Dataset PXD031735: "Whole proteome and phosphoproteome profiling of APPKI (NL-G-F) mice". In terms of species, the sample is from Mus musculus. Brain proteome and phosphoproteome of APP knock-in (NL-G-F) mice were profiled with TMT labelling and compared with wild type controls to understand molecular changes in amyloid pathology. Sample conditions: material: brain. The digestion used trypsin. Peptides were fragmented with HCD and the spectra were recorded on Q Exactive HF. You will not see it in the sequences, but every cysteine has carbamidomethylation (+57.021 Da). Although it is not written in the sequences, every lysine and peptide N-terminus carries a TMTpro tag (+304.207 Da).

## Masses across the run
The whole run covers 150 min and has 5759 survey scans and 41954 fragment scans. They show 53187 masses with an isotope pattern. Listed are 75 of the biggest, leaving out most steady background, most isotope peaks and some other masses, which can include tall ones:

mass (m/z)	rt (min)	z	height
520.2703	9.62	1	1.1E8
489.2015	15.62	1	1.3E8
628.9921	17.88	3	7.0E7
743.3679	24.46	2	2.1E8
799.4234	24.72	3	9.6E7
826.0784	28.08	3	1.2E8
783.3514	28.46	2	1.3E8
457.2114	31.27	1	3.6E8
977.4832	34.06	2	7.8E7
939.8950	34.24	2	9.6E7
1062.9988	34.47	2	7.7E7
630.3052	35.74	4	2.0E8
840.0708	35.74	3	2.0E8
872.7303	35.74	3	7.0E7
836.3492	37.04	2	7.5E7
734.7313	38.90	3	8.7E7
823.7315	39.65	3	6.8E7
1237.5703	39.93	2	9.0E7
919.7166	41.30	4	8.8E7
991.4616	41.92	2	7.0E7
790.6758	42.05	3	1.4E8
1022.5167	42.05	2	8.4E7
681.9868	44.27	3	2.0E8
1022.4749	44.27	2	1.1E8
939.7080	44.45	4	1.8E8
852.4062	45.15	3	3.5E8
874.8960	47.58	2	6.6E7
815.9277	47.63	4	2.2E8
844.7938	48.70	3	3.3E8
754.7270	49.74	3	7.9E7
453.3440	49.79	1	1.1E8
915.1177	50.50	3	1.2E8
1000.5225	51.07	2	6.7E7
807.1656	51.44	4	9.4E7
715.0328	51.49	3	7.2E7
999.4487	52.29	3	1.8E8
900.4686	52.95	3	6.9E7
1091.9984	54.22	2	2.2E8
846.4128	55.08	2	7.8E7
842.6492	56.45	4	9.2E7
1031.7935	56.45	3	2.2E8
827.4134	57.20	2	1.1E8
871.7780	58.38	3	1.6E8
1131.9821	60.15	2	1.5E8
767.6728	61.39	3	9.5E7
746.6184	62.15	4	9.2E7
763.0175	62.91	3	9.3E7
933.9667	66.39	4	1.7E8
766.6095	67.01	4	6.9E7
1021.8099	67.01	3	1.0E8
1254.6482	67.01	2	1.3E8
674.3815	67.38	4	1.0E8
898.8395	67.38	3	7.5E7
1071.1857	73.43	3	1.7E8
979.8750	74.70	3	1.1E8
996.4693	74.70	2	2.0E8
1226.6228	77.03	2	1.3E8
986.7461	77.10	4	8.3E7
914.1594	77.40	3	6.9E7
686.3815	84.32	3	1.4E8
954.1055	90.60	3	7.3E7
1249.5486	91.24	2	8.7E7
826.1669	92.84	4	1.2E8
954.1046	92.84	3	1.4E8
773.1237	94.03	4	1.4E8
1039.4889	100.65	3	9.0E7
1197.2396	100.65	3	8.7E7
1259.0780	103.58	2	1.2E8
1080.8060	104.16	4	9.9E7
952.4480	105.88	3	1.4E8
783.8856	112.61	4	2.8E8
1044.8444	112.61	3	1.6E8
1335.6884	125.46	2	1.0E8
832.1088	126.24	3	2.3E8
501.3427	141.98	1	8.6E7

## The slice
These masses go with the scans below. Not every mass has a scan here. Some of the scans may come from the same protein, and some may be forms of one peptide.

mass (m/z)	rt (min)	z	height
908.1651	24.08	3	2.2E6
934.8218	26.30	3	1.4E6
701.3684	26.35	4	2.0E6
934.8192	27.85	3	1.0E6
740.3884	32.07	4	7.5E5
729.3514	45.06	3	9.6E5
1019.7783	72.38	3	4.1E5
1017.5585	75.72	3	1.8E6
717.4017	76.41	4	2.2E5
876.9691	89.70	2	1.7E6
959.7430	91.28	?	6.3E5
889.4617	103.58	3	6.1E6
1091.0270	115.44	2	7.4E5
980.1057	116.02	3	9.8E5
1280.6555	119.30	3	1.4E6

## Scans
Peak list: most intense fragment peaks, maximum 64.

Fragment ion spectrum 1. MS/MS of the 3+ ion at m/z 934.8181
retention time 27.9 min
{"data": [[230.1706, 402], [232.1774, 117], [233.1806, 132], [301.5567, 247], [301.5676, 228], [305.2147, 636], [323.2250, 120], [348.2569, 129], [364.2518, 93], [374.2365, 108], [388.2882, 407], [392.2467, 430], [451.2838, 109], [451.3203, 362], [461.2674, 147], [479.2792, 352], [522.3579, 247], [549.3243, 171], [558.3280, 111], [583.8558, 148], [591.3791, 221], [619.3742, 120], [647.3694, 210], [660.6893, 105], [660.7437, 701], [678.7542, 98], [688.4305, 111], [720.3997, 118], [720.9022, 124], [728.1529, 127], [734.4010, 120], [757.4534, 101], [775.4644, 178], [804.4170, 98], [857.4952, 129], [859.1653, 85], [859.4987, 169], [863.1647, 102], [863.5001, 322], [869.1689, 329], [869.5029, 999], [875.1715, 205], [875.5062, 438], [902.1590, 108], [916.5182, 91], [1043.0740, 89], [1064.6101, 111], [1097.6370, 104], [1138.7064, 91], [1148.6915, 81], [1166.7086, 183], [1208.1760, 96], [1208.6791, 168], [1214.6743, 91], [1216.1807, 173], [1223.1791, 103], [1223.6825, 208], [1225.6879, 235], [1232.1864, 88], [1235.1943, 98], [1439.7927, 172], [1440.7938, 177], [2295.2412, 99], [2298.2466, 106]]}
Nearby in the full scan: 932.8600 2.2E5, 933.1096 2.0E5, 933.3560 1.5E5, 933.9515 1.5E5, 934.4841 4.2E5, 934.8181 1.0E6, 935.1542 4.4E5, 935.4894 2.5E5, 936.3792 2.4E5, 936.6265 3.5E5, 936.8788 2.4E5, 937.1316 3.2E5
Peptide candidates: {"SSPASKPGST[+79.9663]PSRPSS[+79.9663]AK with an M+1 precursor": "50%", "SSPASKPGS[+79.9663]TPSRPSS[+79.9663]AK with an M+1 precursor": "25%", "SSPASKPGSTPS[+79.9663]RPSS[+79.9663]AK with an M+1 precursor": "5%", "SSPASKPGST[+79.9663]PSRPS[+79.9663]SAK with an M+1 precursor": "5%"}
Same sequence; the site is what is uncertain.
From: Microtubule-associated protein RP/EB family member 2 (Mapre2, Q8R001)
Peak assignments (first sequence):
intact tag	305.2147
a1	364.2518
b1	392.2467
a2	451.2838
y1	451.3203
b2-H2O	461.2674
b2	479.2792
y2	522.3579
b6++	583.8558
y3-H3PO4	591.3791
a4	619.3742
b4	647.3694
int(PASK)	688.4305
b5	734.4010
y5-H3PO4	775.4644
a6	1138.7064
b6-H2O	1148.6915
b6	1166.7086

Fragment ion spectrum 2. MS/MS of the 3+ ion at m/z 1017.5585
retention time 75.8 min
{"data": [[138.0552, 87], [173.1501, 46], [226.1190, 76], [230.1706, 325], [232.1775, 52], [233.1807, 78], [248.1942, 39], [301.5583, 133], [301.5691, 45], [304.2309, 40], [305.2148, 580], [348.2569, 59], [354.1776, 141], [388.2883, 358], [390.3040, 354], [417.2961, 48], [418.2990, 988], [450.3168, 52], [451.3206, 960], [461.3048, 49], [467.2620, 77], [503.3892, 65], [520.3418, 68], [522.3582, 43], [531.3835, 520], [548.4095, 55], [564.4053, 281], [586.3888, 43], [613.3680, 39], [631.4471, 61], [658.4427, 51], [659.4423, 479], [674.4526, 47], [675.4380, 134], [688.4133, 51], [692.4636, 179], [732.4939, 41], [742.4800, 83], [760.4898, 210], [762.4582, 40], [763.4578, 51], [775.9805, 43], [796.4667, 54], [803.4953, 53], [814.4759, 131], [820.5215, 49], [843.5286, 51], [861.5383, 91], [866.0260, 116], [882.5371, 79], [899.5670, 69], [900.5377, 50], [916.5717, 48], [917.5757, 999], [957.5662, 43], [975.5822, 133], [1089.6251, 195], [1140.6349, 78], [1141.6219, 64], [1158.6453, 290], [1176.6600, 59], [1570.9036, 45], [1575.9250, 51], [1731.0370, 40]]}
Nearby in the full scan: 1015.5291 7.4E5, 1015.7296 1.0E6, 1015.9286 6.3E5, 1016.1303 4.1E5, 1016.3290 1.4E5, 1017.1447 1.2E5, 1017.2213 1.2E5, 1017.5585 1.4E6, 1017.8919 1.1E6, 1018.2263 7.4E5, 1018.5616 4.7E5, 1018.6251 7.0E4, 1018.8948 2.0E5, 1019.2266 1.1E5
Peptide candidates: {"LLQTTNNS[+79.9663]PM[+15.9949]NSKPQQIK": "60%", "LLQTTNNSPM[+15.9949]NS[+79.9663]KPQQIK": "40%"}
Same sequence; the site is what is uncertain.
From: GTP-binding protein 1 (Gtpbp1, O08582)
Peak assignments (first sequence):
int(PQ)	226.1190
intact tag	305.2148
int(PQQ)	354.1776
a1	390.3040
b1	418.2990
y1	451.3206
int(PQQI)	467.2620
a2	503.3892
int(SK)	520.3418
b2	531.3835
y2	564.4053
a3	631.4471
b3	659.4423
y3-H2O	674.4526
y6++	675.4380
y3	692.4636
a4	732.4939
b4-H2O	742.4800
b4	760.4898
y8++	775.9805
y4-NH3	803.4953
y4	820.5215
b5-H2O	843.5286
b5	861.5383
y5	917.5757
b6-H2O	957.5662
b6	975.5822
b7	1089.6251
b8-H3PO4	1158.6453
y10-CH4SO	1731.0370

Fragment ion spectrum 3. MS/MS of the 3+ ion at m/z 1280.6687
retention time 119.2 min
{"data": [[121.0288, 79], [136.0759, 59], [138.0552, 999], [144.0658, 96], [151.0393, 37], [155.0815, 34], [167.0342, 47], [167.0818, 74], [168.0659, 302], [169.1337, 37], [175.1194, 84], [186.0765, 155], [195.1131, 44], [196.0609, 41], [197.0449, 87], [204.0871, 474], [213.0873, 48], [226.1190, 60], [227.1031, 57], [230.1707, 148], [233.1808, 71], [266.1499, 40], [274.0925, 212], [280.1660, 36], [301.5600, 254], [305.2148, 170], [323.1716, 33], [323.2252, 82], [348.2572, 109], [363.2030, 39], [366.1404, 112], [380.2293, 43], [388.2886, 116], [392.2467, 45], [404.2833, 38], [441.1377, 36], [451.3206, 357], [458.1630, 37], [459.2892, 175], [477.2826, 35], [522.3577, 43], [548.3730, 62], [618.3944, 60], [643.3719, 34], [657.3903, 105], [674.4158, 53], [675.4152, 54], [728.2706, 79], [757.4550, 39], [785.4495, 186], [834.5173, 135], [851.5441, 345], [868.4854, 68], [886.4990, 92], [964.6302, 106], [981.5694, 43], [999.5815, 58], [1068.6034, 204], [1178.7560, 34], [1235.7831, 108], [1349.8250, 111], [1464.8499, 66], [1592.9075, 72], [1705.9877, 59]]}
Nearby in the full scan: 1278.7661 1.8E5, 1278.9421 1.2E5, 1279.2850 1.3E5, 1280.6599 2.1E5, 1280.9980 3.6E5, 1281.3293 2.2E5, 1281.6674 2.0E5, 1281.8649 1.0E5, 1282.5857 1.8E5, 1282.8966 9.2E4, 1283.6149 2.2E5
Peptide candidates: {"PGPTQTLS[+79.9663]PNGENNNDIIQDNGTIIPFRK with an M+1 precursor": "75%", "PGPTQTLS[+79.9663]PN[+0.9840]GENNNDIIQDNGTIIPFRK": "10%"}
The extra dalton could be deamidation or an isotope peak.
From: Microtubule-associated protein RP/EB family member 2 (Mapre2, Q8R001)
Peak assignments (first sequence):
intact tag	305.2148
y1	451.3206
int(NNND)	458.1630
b2	459.2892
y8++	618.3944
b4	657.3903
y9++	675.4152
a5	757.4550
b5	785.4495
y4-NH3	834.5173
y4	851.5441
b6-H2O	868.4854
b6	886.4990
y5	964.6302
b7-H2O	981.5694
b7	999.5815
b8-H3PO4	1068.6034
y7	1178.7560
y8	1235.7831
y9	1349.8250
y10	1464.8499
y11	1592.9075
y12	1705.9877

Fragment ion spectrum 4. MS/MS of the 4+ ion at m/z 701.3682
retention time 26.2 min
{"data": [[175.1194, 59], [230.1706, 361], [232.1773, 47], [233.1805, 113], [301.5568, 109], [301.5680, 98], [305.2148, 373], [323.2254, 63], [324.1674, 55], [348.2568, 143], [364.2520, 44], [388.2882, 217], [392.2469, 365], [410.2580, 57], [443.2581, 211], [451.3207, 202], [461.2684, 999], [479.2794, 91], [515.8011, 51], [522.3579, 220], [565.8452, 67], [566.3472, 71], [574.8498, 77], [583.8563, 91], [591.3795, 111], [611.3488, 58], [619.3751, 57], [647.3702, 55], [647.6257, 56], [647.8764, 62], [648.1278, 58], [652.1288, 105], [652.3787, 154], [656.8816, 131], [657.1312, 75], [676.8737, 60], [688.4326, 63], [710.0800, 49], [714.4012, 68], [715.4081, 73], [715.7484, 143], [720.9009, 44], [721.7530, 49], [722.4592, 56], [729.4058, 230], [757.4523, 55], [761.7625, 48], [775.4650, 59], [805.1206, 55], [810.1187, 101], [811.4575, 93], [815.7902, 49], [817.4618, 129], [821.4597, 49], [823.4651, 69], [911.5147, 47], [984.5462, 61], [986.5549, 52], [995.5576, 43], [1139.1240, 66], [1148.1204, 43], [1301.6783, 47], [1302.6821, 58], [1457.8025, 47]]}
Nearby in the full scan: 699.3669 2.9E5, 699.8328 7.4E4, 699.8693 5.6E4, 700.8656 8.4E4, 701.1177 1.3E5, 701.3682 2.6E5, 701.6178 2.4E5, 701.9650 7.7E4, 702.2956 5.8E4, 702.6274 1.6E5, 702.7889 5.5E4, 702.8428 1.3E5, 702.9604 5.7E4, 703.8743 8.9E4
Peptide candidates: {"SSPAS[+79.9663]KPGSTPSRPSS[+79.9663]AK with an M+1 precursor": "35%", "SSPAS[+79.9663]KPGST[+79.9663]PSRPSSAK with an M+1 precursor": "15%", "SSPAS[+79.9663]KPGSTPSRPS[+79.9663]SAK with an M+1 precursor": "5%", "SSPAS[+79.9663]KPGS[+79.9663]TPSRPSSAK with an M+1 precursor": "5%"}
Same sequence; the site is what is uncertain.
From: Microtubule-associated protein RP/EB family member 2 (Mapre2, Q8R001), if the peptide is right
Peak assignments (first sequence):
intact tag	305.2148
a1	364.2520
b1	392.2469
y1	451.3207
b2-H2O	461.2684
b2	479.2794
y2	522.3579
b6-H3PO4++	574.8498
y3-H3PO4	591.3795
a4	619.3751
b4	647.3702
y12-H3PO4++	729.4058
y5-H3PO4	775.4650
y12-H3PO4	1457.8025

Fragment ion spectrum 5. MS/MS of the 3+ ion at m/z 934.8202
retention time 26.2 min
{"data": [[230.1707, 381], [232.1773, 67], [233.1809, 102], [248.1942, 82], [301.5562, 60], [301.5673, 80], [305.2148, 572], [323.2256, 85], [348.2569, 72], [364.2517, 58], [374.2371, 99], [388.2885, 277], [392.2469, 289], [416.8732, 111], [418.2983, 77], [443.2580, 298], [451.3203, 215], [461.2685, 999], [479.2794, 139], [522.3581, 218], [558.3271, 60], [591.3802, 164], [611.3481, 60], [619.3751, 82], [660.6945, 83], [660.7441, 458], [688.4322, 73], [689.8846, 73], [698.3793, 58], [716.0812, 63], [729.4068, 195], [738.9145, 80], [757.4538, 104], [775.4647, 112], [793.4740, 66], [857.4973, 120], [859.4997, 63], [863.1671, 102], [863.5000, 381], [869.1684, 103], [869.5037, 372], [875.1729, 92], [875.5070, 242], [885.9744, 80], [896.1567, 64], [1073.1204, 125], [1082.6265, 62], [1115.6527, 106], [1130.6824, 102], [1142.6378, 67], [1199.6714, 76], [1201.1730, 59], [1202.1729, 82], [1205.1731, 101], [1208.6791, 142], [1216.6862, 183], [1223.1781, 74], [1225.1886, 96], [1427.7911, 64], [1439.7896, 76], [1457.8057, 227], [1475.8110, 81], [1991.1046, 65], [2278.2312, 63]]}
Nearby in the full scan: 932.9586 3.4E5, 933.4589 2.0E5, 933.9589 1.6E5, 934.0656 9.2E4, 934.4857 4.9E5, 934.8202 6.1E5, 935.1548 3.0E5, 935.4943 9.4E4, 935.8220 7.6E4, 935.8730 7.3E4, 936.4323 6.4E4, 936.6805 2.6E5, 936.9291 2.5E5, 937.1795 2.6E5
Peptide candidates: {"SSPAS[+79.9663]KPGSTPS[+79.9663]RPSSAK with an M+1 precursor": "25%", "SSPAS[+79.9663]KPGSTPSRPSS[+79.9663]AK with an M+1 precursor": "20%", "SS[+79.9663]PASKPGSTPS[+79.9663]RPSSAK with an M+1 precursor": "15%", "SS[+79.9663]PASKPGSTPSRPSS[+79.9663]AK with an M+1 precursor": "15%"}
Same sequence; the site is what is uncertain.
From: Microtubule-associated protein RP/EB family member 2 (Mapre2, Q8R001), if the peptide is right
Peak assignments (first sequence):
intact tag	305.2148
a1	364.2517
b1	392.2469
y1	451.3203
b2-H2O	461.2685
b2	479.2794
y2	522.3581
b3-H2O	558.3271
y3-H2O	591.3802
y12-H3PO4++	729.4068
y5-H2O	775.4647
y5	793.4740
y8-H3PO4	1115.6527
y12-H3PO4	1457.8057

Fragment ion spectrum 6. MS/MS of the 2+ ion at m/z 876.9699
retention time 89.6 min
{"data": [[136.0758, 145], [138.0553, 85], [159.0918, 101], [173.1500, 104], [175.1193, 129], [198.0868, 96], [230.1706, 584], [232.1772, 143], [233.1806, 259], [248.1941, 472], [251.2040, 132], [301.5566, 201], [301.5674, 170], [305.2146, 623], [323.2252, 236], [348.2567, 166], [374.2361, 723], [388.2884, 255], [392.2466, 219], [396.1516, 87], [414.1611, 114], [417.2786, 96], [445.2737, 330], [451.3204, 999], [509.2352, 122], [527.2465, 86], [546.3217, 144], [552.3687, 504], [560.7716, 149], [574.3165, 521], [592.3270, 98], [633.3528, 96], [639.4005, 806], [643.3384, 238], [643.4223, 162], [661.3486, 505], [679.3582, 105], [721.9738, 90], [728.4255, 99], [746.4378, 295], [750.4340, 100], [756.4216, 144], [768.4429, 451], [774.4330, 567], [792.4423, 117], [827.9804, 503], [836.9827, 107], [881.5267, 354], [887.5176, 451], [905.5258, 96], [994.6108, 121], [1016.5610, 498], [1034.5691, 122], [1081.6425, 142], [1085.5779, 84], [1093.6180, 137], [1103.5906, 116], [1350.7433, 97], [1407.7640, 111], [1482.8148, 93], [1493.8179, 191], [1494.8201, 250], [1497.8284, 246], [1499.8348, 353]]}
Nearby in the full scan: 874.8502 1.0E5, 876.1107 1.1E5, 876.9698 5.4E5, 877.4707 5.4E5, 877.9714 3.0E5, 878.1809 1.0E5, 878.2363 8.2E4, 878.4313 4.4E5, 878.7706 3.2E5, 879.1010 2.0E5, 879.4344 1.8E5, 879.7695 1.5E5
Peptide candidates: {"S[+79.9663]AESLLESTK": "90%", "SAES[+79.9663]LLESTK": "10%"}
Same sequence; the site is what is uncertain.
From: Sorbin and SH3 domain-containing protein 1 (Sorbs1, Q62417)
Peak assignments (first sequence):
intact tag	305.2146
b2-H3PO4	445.2737
y1	451.3204
y2	552.3687
b3-H3PO4	574.3165
y3	639.4005
b4-H3PO4	661.3486
y4-H2O	750.4340
y4	768.4429
b5-H3PO4	774.4330
p-H3PO4++	827.9804
y5	881.5267
b6-H3PO4	887.5176
y6	994.6108
b7-H3PO4	1016.5610
y7	1081.6425
b8-H3PO4	1103.5906

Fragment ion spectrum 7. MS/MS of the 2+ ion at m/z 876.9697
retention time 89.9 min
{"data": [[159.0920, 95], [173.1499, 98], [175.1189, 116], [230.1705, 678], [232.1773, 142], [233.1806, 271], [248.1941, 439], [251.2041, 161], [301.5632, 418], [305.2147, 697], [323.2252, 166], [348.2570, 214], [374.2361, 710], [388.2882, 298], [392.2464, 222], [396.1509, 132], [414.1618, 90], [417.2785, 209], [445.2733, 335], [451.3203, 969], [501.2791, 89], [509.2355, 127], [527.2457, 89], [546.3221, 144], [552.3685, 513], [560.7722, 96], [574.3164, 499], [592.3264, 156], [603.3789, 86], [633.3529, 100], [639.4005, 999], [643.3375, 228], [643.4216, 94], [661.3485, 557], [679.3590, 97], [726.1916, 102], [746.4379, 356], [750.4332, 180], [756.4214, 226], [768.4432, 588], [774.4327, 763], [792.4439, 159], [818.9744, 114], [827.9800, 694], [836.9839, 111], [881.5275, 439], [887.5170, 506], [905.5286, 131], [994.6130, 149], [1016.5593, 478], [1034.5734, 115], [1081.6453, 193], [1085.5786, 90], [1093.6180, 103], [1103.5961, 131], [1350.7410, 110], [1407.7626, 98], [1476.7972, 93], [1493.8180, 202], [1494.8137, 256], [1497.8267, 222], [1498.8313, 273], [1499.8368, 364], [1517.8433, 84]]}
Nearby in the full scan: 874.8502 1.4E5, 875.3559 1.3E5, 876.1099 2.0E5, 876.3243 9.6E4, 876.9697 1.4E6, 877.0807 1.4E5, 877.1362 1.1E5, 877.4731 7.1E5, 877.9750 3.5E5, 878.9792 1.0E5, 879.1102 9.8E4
Same precursor as scan 6 and at about the same time. Shared peaks include that scan's y1, y2, y3, y4, y5, y6 and y7.
Peptide candidates: {"S[+79.9663]AESLLESTK": "80%", "SAES[+79.9663]LLESTK": "20%"}
Same sequence; the site is what is uncertain.
From: Sorbin and SH3 domain-containing protein 1 (Sorbs1, Q62417)
Peak assignments (first sequence):
intact tag	305.2147
b2-H3PO4	445.2733
y1	451.3203
y2	552.3685
b3-H3PO4	574.3164
y3	639.4005
b4-H3PO4	661.3485
y4-H2O	750.4332
y4	768.4432
b5-H3PO4	774.4327
p-H3PO4++	827.9800
y5	881.5275
b6-H3PO4	887.5170
y6	994.6130
b7-H3PO4	1016.5593
y7	1081.6453
b8-H3PO4	1103.5961

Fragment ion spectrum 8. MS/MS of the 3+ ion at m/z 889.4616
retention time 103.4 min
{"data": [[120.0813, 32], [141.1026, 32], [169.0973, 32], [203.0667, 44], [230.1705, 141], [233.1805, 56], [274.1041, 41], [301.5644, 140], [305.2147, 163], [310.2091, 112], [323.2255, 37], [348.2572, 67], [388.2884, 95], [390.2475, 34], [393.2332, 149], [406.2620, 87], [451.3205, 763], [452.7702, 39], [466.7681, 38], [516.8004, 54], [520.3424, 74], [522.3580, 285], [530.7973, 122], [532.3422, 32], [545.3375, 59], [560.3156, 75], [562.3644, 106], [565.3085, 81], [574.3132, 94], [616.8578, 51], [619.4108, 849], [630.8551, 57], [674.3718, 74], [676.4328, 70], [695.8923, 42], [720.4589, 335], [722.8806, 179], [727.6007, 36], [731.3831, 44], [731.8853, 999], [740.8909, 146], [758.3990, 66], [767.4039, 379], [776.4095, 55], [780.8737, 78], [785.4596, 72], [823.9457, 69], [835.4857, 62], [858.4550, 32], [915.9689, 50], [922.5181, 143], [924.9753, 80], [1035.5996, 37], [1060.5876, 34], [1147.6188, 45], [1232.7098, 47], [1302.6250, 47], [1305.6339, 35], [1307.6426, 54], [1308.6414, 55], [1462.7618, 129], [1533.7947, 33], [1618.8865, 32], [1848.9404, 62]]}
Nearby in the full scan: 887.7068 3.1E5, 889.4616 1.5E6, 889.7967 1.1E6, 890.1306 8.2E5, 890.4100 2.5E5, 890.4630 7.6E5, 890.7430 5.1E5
Peptide candidates: {"TRPGS[+79.9663]FQSLSDALSDTPAK": "99%"}
From: Spermatogenesis-defective protein 39 homolog (Vipas39, Q8BGQ1)
Peak assignments:
imm F	120.0813
int(PA-CO)	141.1026
int(PA)	169.0973
int(SD)	203.0667
int(SDA)	274.1041
intact tag	305.2147
y3++	310.2091
b5-H3PO4++	393.2332
b1	406.2620
y1	451.3205
b6-H3PO4++	466.7681
y2	522.3580
b7-H3PO4++	530.7973
b2-NH3	545.3375
b2	562.3644
b8-H3PO4++	574.3132
y3	619.4108
b9-H3PO4++	630.8551
b10-H3PO4++	674.3718
y4	720.4589
b11-H3PO4++	731.8853
b12-H3PO4++	767.4039
b11++	780.8737
b5-H3PO4	785.4596
b13-H3PO4++	823.9457
y5	835.4857
y6	922.5181
b15-H3PO4++	924.9753
y7	1035.5996
b7-H3PO4	1060.5876
b8-H3PO4	1147.6188
b11-H3PO4	1462.7618
b12-H3PO4	1533.7947
b15-H3PO4	1848.9404

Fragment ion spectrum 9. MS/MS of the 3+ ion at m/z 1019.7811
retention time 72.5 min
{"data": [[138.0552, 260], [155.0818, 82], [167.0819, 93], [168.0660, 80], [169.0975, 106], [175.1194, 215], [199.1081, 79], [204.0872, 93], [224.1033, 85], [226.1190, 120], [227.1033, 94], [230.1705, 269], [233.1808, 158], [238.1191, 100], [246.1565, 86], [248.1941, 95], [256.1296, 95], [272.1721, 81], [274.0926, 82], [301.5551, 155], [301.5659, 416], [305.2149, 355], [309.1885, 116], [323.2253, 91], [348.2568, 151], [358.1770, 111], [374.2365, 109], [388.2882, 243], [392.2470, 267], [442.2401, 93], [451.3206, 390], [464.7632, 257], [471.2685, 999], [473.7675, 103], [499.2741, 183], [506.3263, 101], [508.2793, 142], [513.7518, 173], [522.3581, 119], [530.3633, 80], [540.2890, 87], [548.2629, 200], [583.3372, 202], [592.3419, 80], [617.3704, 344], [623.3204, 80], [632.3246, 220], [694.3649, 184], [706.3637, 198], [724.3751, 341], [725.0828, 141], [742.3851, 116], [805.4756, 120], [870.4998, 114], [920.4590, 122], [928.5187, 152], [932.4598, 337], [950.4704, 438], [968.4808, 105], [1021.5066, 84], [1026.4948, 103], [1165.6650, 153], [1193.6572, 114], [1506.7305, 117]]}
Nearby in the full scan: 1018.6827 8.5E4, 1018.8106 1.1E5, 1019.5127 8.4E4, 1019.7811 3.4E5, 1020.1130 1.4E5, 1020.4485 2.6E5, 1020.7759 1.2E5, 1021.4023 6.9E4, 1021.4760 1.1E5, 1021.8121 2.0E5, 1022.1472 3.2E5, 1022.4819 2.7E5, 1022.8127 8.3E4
Peptide candidates: {"SRS[+79.9663]PVDS[+79.9663]PVPASM[+15.9949]FAPEPSS[+79.9663]PGAAR": "65%", "SRS[+79.9663]PVDSPVPAS[+79.9663]M[+15.9949]FAPEPSS[+79.9663]PGAAR": "15%"}
Same sequence; the site is what is uncertain.
From: GTP-binding protein 1 (Gtpbp1, O08582), if the peptide is right
Peak assignments (first sequence):
y1	175.1194
int(PGA)	226.1190
int(PAS-H2O)	238.1191
y2	246.1565
int(PAS)	256.1296
intact tag	305.2149
b3-H3PO4++	309.1885
b3++	358.1770
b1	392.2470
b6-H3PO4++	464.7632
y5	471.2685
b6++	513.7518
y6-H3PO4	540.2890
b7-H3PO4++	548.2629
b3-H3PO4	617.3704
y8-H3PO4	724.3751
b6-H3PO4	928.5187
y10-H3PO4	950.4704
y11-H3PO4	1021.5066
b6	1026.4948

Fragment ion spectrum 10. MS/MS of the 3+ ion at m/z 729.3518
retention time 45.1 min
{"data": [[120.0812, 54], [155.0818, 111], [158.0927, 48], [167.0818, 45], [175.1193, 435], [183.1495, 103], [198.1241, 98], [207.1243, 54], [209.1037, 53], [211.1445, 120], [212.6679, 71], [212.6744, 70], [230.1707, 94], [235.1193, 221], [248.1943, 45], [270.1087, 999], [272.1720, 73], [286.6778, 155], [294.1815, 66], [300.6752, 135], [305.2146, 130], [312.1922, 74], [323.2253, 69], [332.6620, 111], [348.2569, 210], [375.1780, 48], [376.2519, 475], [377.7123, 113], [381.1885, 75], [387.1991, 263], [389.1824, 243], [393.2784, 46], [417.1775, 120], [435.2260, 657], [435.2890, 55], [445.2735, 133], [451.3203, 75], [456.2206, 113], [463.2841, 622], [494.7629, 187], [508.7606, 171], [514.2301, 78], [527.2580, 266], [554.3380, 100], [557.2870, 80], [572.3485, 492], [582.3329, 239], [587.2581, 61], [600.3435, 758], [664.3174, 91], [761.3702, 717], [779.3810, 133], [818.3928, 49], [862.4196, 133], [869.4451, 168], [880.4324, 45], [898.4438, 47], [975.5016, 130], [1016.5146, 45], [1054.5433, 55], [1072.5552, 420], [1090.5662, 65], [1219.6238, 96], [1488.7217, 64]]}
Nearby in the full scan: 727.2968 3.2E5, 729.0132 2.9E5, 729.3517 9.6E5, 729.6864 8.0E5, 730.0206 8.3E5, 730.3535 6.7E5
Peptide candidates: {"ASHPGDFPLTPHAS[+79.9663]PDR": "99%"}
From: Semaphorin-6B (Sema6b, O54951)
Peak assignments:
imm F	120.0812
int(PG)	155.0818
y1-NH3	158.0927
y1	175.1193
int(PL-CO)	183.1495
int(HP-CO)	207.1243
int(HA)	209.1037
int(PL)	211.1445
int(HP)	235.1193
int(PGD)	270.1087
int(PLT-H2O)	294.1815
b3++	300.6752
intact tag	305.2146
int(PLT)	312.1922
y6-H3PO4++	332.6620
a1	348.2569
b1	376.2519
b5++	377.7123
y7-H3PO4++	381.1885
y3	387.1991
int(PGDF)	417.1775
b6++	435.2260
a2	435.2890
b2-H2O	445.2735
y4-H3PO4	456.2206
b2	463.2841
b7++	508.7606
int(PGDFP)	514.2301
y5-H3PO4	527.2580
b8++	557.2870
a3	572.3485
b3-H2O	582.3329
b3	600.3435
y6-H3PO4	664.3174
y7-H3PO4	761.3702
y8-H3PO4	862.4196
b6	869.4451
y9-H3PO4	975.5016
b7	1016.5146
y10-H3PO4	1072.5552
y11-H3PO4	1219.6238
y14-H3PO4	1488.7217

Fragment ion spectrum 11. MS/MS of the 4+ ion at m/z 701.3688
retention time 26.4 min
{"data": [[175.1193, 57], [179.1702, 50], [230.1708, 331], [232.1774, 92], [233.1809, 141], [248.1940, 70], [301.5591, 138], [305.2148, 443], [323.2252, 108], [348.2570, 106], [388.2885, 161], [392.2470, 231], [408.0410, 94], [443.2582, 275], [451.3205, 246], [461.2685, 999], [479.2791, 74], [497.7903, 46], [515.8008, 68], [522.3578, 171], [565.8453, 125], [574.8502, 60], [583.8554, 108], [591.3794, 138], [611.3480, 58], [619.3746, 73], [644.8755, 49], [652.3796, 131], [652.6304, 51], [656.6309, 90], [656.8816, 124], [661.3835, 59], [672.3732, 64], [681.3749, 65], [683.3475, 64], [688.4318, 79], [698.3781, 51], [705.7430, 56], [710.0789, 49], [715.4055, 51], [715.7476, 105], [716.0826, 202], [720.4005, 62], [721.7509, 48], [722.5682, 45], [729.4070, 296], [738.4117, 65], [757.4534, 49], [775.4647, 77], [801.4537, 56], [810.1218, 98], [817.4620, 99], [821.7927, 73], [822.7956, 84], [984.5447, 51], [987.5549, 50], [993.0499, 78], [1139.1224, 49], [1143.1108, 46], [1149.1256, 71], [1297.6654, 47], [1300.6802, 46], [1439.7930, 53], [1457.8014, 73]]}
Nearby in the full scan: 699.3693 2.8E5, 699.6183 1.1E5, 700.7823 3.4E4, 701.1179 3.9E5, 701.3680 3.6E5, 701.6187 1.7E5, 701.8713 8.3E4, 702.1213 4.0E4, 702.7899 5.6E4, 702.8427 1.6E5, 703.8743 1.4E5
Peptide candidates: {"SSPAS[+79.9663]KPGSTPSRPSS[+79.9663]AK with an M+1 precursor": "40%", "SS[+79.9663]PASKPGSTPSRPSS[+79.9663]AK with an M+1 precursor": "25%", "SSPAS[+79.9663]KPGST[+79.9663]PSRPSSAK with an M+1 precursor": "5%"}
Same sequence; the site is what is uncertain.
From: Microtubule-associated protein RP/EB family member 2 (Mapre2, Q8R001), if the peptide is right
Peak assignments (first sequence):
intact tag	305.2148
b1	392.2470
y1	451.3205
b2-H2O	461.2685
b2	479.2791
y2	522.3578
b6-H3PO4++	574.8502
y3-H3PO4	591.3794
y12-H3PO4++	729.4070
y5-H3PO4	775.4647
y12-H3PO4	1457.8014

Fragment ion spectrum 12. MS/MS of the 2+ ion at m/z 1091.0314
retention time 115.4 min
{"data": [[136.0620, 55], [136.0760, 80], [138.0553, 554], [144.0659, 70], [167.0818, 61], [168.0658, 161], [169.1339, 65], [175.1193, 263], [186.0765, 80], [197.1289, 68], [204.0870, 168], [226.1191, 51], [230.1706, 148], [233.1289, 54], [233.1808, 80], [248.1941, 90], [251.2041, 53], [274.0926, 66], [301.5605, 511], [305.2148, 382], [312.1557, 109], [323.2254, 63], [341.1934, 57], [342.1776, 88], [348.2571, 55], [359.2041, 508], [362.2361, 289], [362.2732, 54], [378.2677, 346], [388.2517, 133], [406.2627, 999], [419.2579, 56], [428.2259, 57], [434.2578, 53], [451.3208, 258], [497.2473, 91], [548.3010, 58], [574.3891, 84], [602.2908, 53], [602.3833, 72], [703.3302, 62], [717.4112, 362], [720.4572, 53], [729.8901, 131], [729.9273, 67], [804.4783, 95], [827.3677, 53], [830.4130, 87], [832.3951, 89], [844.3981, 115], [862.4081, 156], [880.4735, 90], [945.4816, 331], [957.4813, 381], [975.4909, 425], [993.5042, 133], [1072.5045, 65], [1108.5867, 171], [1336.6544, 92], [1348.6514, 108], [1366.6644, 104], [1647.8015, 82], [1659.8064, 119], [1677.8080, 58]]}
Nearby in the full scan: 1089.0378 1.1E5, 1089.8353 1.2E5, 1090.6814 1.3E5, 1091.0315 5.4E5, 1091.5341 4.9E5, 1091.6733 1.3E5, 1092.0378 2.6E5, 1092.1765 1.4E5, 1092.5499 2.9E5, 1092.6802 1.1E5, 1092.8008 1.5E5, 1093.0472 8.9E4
Peptide candidates: {"TPVDYIDLPYSSS[+79.9663]PSR": "95%"}
From: Sorbin and SH3 domain-containing protein 1 (Sorbs1, Q62417)
Peak assignments:
imm Y	136.0760
y1	175.1193
intact tag	305.2148
int(PVD)	312.1557
y3-H2O	341.1934
y3-NH3	342.1776
y3	359.2041
a1	378.2677
b1	406.2627
y4-H3PO4	428.2259
a3	574.3891
y6-H3PO4	602.2908
b3	602.3833
int(PVDYID)	703.3302
b4	717.4112
y8-H3PO4	862.4081
b5	880.4735
y9-H3PO4	975.4909
b7	1108.5867
y12-H3PO4	1366.6644
y15-H3PO4	1677.8080

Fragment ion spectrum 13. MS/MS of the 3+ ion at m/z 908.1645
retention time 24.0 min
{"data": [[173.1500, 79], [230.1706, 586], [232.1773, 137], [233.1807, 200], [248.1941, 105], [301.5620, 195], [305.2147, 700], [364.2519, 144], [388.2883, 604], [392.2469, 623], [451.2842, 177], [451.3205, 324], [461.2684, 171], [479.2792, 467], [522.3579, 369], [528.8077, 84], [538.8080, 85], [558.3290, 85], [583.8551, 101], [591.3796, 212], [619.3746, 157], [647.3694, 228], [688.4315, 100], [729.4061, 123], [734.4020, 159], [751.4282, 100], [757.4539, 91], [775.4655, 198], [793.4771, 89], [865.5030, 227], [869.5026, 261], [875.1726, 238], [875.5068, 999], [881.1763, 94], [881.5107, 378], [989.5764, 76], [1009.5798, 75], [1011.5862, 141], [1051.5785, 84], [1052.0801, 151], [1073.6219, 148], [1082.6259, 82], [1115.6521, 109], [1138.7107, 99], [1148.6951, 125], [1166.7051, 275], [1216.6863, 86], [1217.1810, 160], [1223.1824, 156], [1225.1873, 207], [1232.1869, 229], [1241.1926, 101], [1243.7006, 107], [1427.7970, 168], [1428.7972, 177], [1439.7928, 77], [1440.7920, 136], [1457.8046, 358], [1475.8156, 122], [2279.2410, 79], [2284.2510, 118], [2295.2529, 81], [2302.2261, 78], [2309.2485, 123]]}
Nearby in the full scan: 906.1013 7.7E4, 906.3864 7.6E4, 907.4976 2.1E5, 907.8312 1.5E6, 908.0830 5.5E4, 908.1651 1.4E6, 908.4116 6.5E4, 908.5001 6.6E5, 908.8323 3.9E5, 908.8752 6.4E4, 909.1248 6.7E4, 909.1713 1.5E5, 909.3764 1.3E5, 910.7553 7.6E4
Peptide candidates: {"SSPASKPGSTPSRPSS[+79.9663]AK with an M+1 precursor": "80%", "SSPASKPGSTPS[+79.9663]RPSSAK with an M+1 precursor": "15%"}
Same sequence; the site is what is uncertain.
From: Microtubule-associated protein RP/EB family member 2 (Mapre2, Q8R001)
Peak assignments (first sequence):
intact tag	305.2147
a1	364.2519
b1	392.2469
a2	451.2842
y1	451.3205
b2-H2O	461.2684
b2	479.2792
y2	522.3579
b6++	583.8551
y3-H3PO4	591.3796
a4	619.3746
b4	647.3694
int(PASK)	688.4315
y12-H3PO4++	729.4061
b5	734.4020
y5-H3PO4	775.4655
p-H3PO4+++	875.1726
p-H3PO4+++ M+1	875.5068
b16-H3PO4++	1051.5785
b16-H3PO4++ M+1	1052.0801
y8-H3PO4	1115.6521
a6	1138.7107
b6-H2O	1148.6951
b6	1166.7051
y12-H3PO4	1457.8046

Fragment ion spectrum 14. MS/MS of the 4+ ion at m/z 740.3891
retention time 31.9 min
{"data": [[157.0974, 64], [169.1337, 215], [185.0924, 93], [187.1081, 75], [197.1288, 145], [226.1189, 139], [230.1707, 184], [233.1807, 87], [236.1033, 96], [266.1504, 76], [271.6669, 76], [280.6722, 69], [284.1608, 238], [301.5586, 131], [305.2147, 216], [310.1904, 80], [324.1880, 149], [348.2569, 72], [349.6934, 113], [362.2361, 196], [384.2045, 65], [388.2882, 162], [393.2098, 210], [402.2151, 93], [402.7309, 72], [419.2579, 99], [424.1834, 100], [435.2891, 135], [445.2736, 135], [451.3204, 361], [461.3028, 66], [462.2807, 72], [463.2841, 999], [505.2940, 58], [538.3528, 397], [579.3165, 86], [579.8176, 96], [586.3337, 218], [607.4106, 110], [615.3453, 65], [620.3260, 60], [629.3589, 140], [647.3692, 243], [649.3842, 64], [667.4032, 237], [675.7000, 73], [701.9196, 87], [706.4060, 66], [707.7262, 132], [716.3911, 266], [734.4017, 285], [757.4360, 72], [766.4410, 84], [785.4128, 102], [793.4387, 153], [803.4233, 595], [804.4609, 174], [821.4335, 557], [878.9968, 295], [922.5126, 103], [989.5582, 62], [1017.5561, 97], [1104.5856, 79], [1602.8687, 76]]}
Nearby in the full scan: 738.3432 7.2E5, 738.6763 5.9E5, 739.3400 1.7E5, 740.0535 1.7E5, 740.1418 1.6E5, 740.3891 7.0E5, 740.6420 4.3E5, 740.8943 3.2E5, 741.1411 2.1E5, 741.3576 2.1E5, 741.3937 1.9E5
Peptide candidates: {"GTPSSSPVSPQES[+79.9663]PKHESK": "99%"}
From: Sorbin and SH3 domain-containing protein 1 (Sorbs1, Q62417)
Peak assignments:
int(PS-CO)	157.0974
int(PV-CO)	169.1337
int(PS)	185.0924
int(VS)	187.1081
int(PV)	197.1288
int(PQ)	226.1189
int(SPV-H2O)	266.1504
int(SPV)	284.1608
intact tag	305.2147
b1	362.2361
y4++	402.7309
a2	435.2891
y6+++	445.2736
y1	451.3204
b2	463.2841
y2	538.3528
b4-H2O	629.3589
b4	647.3692
y3-H2O	649.3842
y7-H3PO4++	701.9196
a5	706.4060
b5-H2O	716.3911
b5	734.4017
y8-H3PO4++	766.4410
a6	793.4387
b6-H2O	803.4233
y4	804.4609
b6	821.4335
y10-H3PO4++	878.9968
y11-H3PO4++	922.5126
a8	989.5582
b8	1017.5561
b9	1104.5856

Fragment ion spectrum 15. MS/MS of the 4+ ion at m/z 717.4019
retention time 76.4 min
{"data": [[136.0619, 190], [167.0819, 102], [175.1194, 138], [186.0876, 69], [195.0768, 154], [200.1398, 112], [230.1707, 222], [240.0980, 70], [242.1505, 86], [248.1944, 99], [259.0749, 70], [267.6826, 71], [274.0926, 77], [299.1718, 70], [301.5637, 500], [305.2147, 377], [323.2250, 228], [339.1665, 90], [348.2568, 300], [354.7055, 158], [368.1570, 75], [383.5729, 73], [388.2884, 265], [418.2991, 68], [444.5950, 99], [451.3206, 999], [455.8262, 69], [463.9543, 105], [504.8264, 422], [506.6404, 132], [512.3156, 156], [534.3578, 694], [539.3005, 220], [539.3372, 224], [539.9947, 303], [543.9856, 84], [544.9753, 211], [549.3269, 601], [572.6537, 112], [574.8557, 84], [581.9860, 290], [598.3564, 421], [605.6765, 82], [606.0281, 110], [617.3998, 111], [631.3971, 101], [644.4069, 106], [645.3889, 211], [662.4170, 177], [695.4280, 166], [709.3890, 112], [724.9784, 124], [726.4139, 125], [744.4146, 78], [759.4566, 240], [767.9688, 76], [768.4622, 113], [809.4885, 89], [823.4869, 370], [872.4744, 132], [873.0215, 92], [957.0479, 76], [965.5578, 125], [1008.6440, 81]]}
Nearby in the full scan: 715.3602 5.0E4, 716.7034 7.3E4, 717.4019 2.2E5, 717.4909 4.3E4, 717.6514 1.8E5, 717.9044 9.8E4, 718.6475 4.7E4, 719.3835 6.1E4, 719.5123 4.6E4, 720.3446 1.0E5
Peptide candidates: {"RKDS[+79.9663]AIQQQVANLQM[+15.9949]K": "99%"}
From: Cytoplasmic dynein 1 heavy chain 1 (Dync1h1, Q9JHU4)
Peak assignments:
int(QVA)	299.1718
intact tag	305.2147
y1	451.3206
b3++	504.8264
y2-CH4SO	534.3578
b8+++	539.3005
b4-H3PO4++	539.3372
b5-H3PO4++	574.8557
b9+++	581.9860
y2	598.3564
b6-H3PO4++	631.3971
y3-CH4SO	662.4170
b7-H3PO4++	695.4280
y3-NH3	709.3890
y3	726.4139
b7++	744.4146
b8-H3PO4++	759.4566
b9-H3PO4++	823.4869
b9++	872.4744
b10-H3PO4++	873.0215
b12-H3PO4++	965.5578
b3	1008.6440

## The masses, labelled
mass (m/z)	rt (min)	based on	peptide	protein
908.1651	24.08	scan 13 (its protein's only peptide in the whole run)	SSPASKPGSTPSRPSS[+79.9663]AK with an M+1 precursor (site uncertain)	Mapre2 (rests on one peptide)
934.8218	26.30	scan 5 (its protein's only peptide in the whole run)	SSPAS[+79.9663]KPGSTPS[+79.9663]RPSSAK with an M+1 precursor (only a guess)	Mapre2, if the peptide is right (rests on one peptide)
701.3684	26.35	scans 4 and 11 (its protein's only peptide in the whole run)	SSPAS[+79.9663]KPGSTPSRPSS[+79.9663]AK with an M+1 precursor (only a guess)	Mapre2, if the peptide is right (rests on one peptide)
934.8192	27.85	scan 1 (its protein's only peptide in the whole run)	SSPASKPGST[+79.9663]PSRPSS[+79.9663]AK with an M+1 precursor (site uncertain)	Mapre2 (rests on one peptide)
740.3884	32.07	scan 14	GTPSSSPVSPQES[+79.9663]PKHESK	Sorbs1
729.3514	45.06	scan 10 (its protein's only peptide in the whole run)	ASHPGDFPLTPHAS[+79.9663]PDR	Sema6b (rests on one peptide)
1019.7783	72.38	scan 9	SRS[+79.9663]PVDS[+79.9663]PVPASM[+15.9949]FAPEPSS[+79.9663]PGAAR (uncertain)	Gtpbp1, if the peptide is right
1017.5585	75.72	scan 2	LLQTTNNS[+79.9663]PM[+15.9949]NSKPQQIK (site uncertain)	Gtpbp1
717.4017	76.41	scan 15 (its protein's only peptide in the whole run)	RKDS[+79.9663]AIQQQVANLQM[+15.9949]K	Dync1h1 (rests on one peptide)
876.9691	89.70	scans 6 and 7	S[+79.9663]AESLLESTK (site uncertain)	Sorbs1
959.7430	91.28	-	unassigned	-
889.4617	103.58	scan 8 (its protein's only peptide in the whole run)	TRPGS[+79.9663]FQSLSDALSDTPAK	Vipas39 (rests on one peptide)
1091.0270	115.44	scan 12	TPVDYIDLPYSSS[+79.9663]PSR	Sorbs1
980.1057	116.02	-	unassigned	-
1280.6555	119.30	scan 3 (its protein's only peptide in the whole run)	PGPTQTLS[+79.9663]PNGENNNDIIQDNGTIIPFRK with an M+1 precursor (uncertain)	Mapre2 (rests on one peptide)

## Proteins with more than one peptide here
- Scans 1, 3 and 13: 2 peptides of Microtubule-associated protein RP/EB family member 2 (Mapre2, Q8R001). These scans cover residues 2-30 and 207-224 of its 326 residues. Scans 4, 5 and 11 may belong here too.
- Scans 6, 7, 12 and 14: 3 peptides of Sorbin and SH3 domain-containing protein 1 (Sorbs1, Q62417). These scans cover residues 50-68, 722-731 and 1189-1204 of its 1290 residues.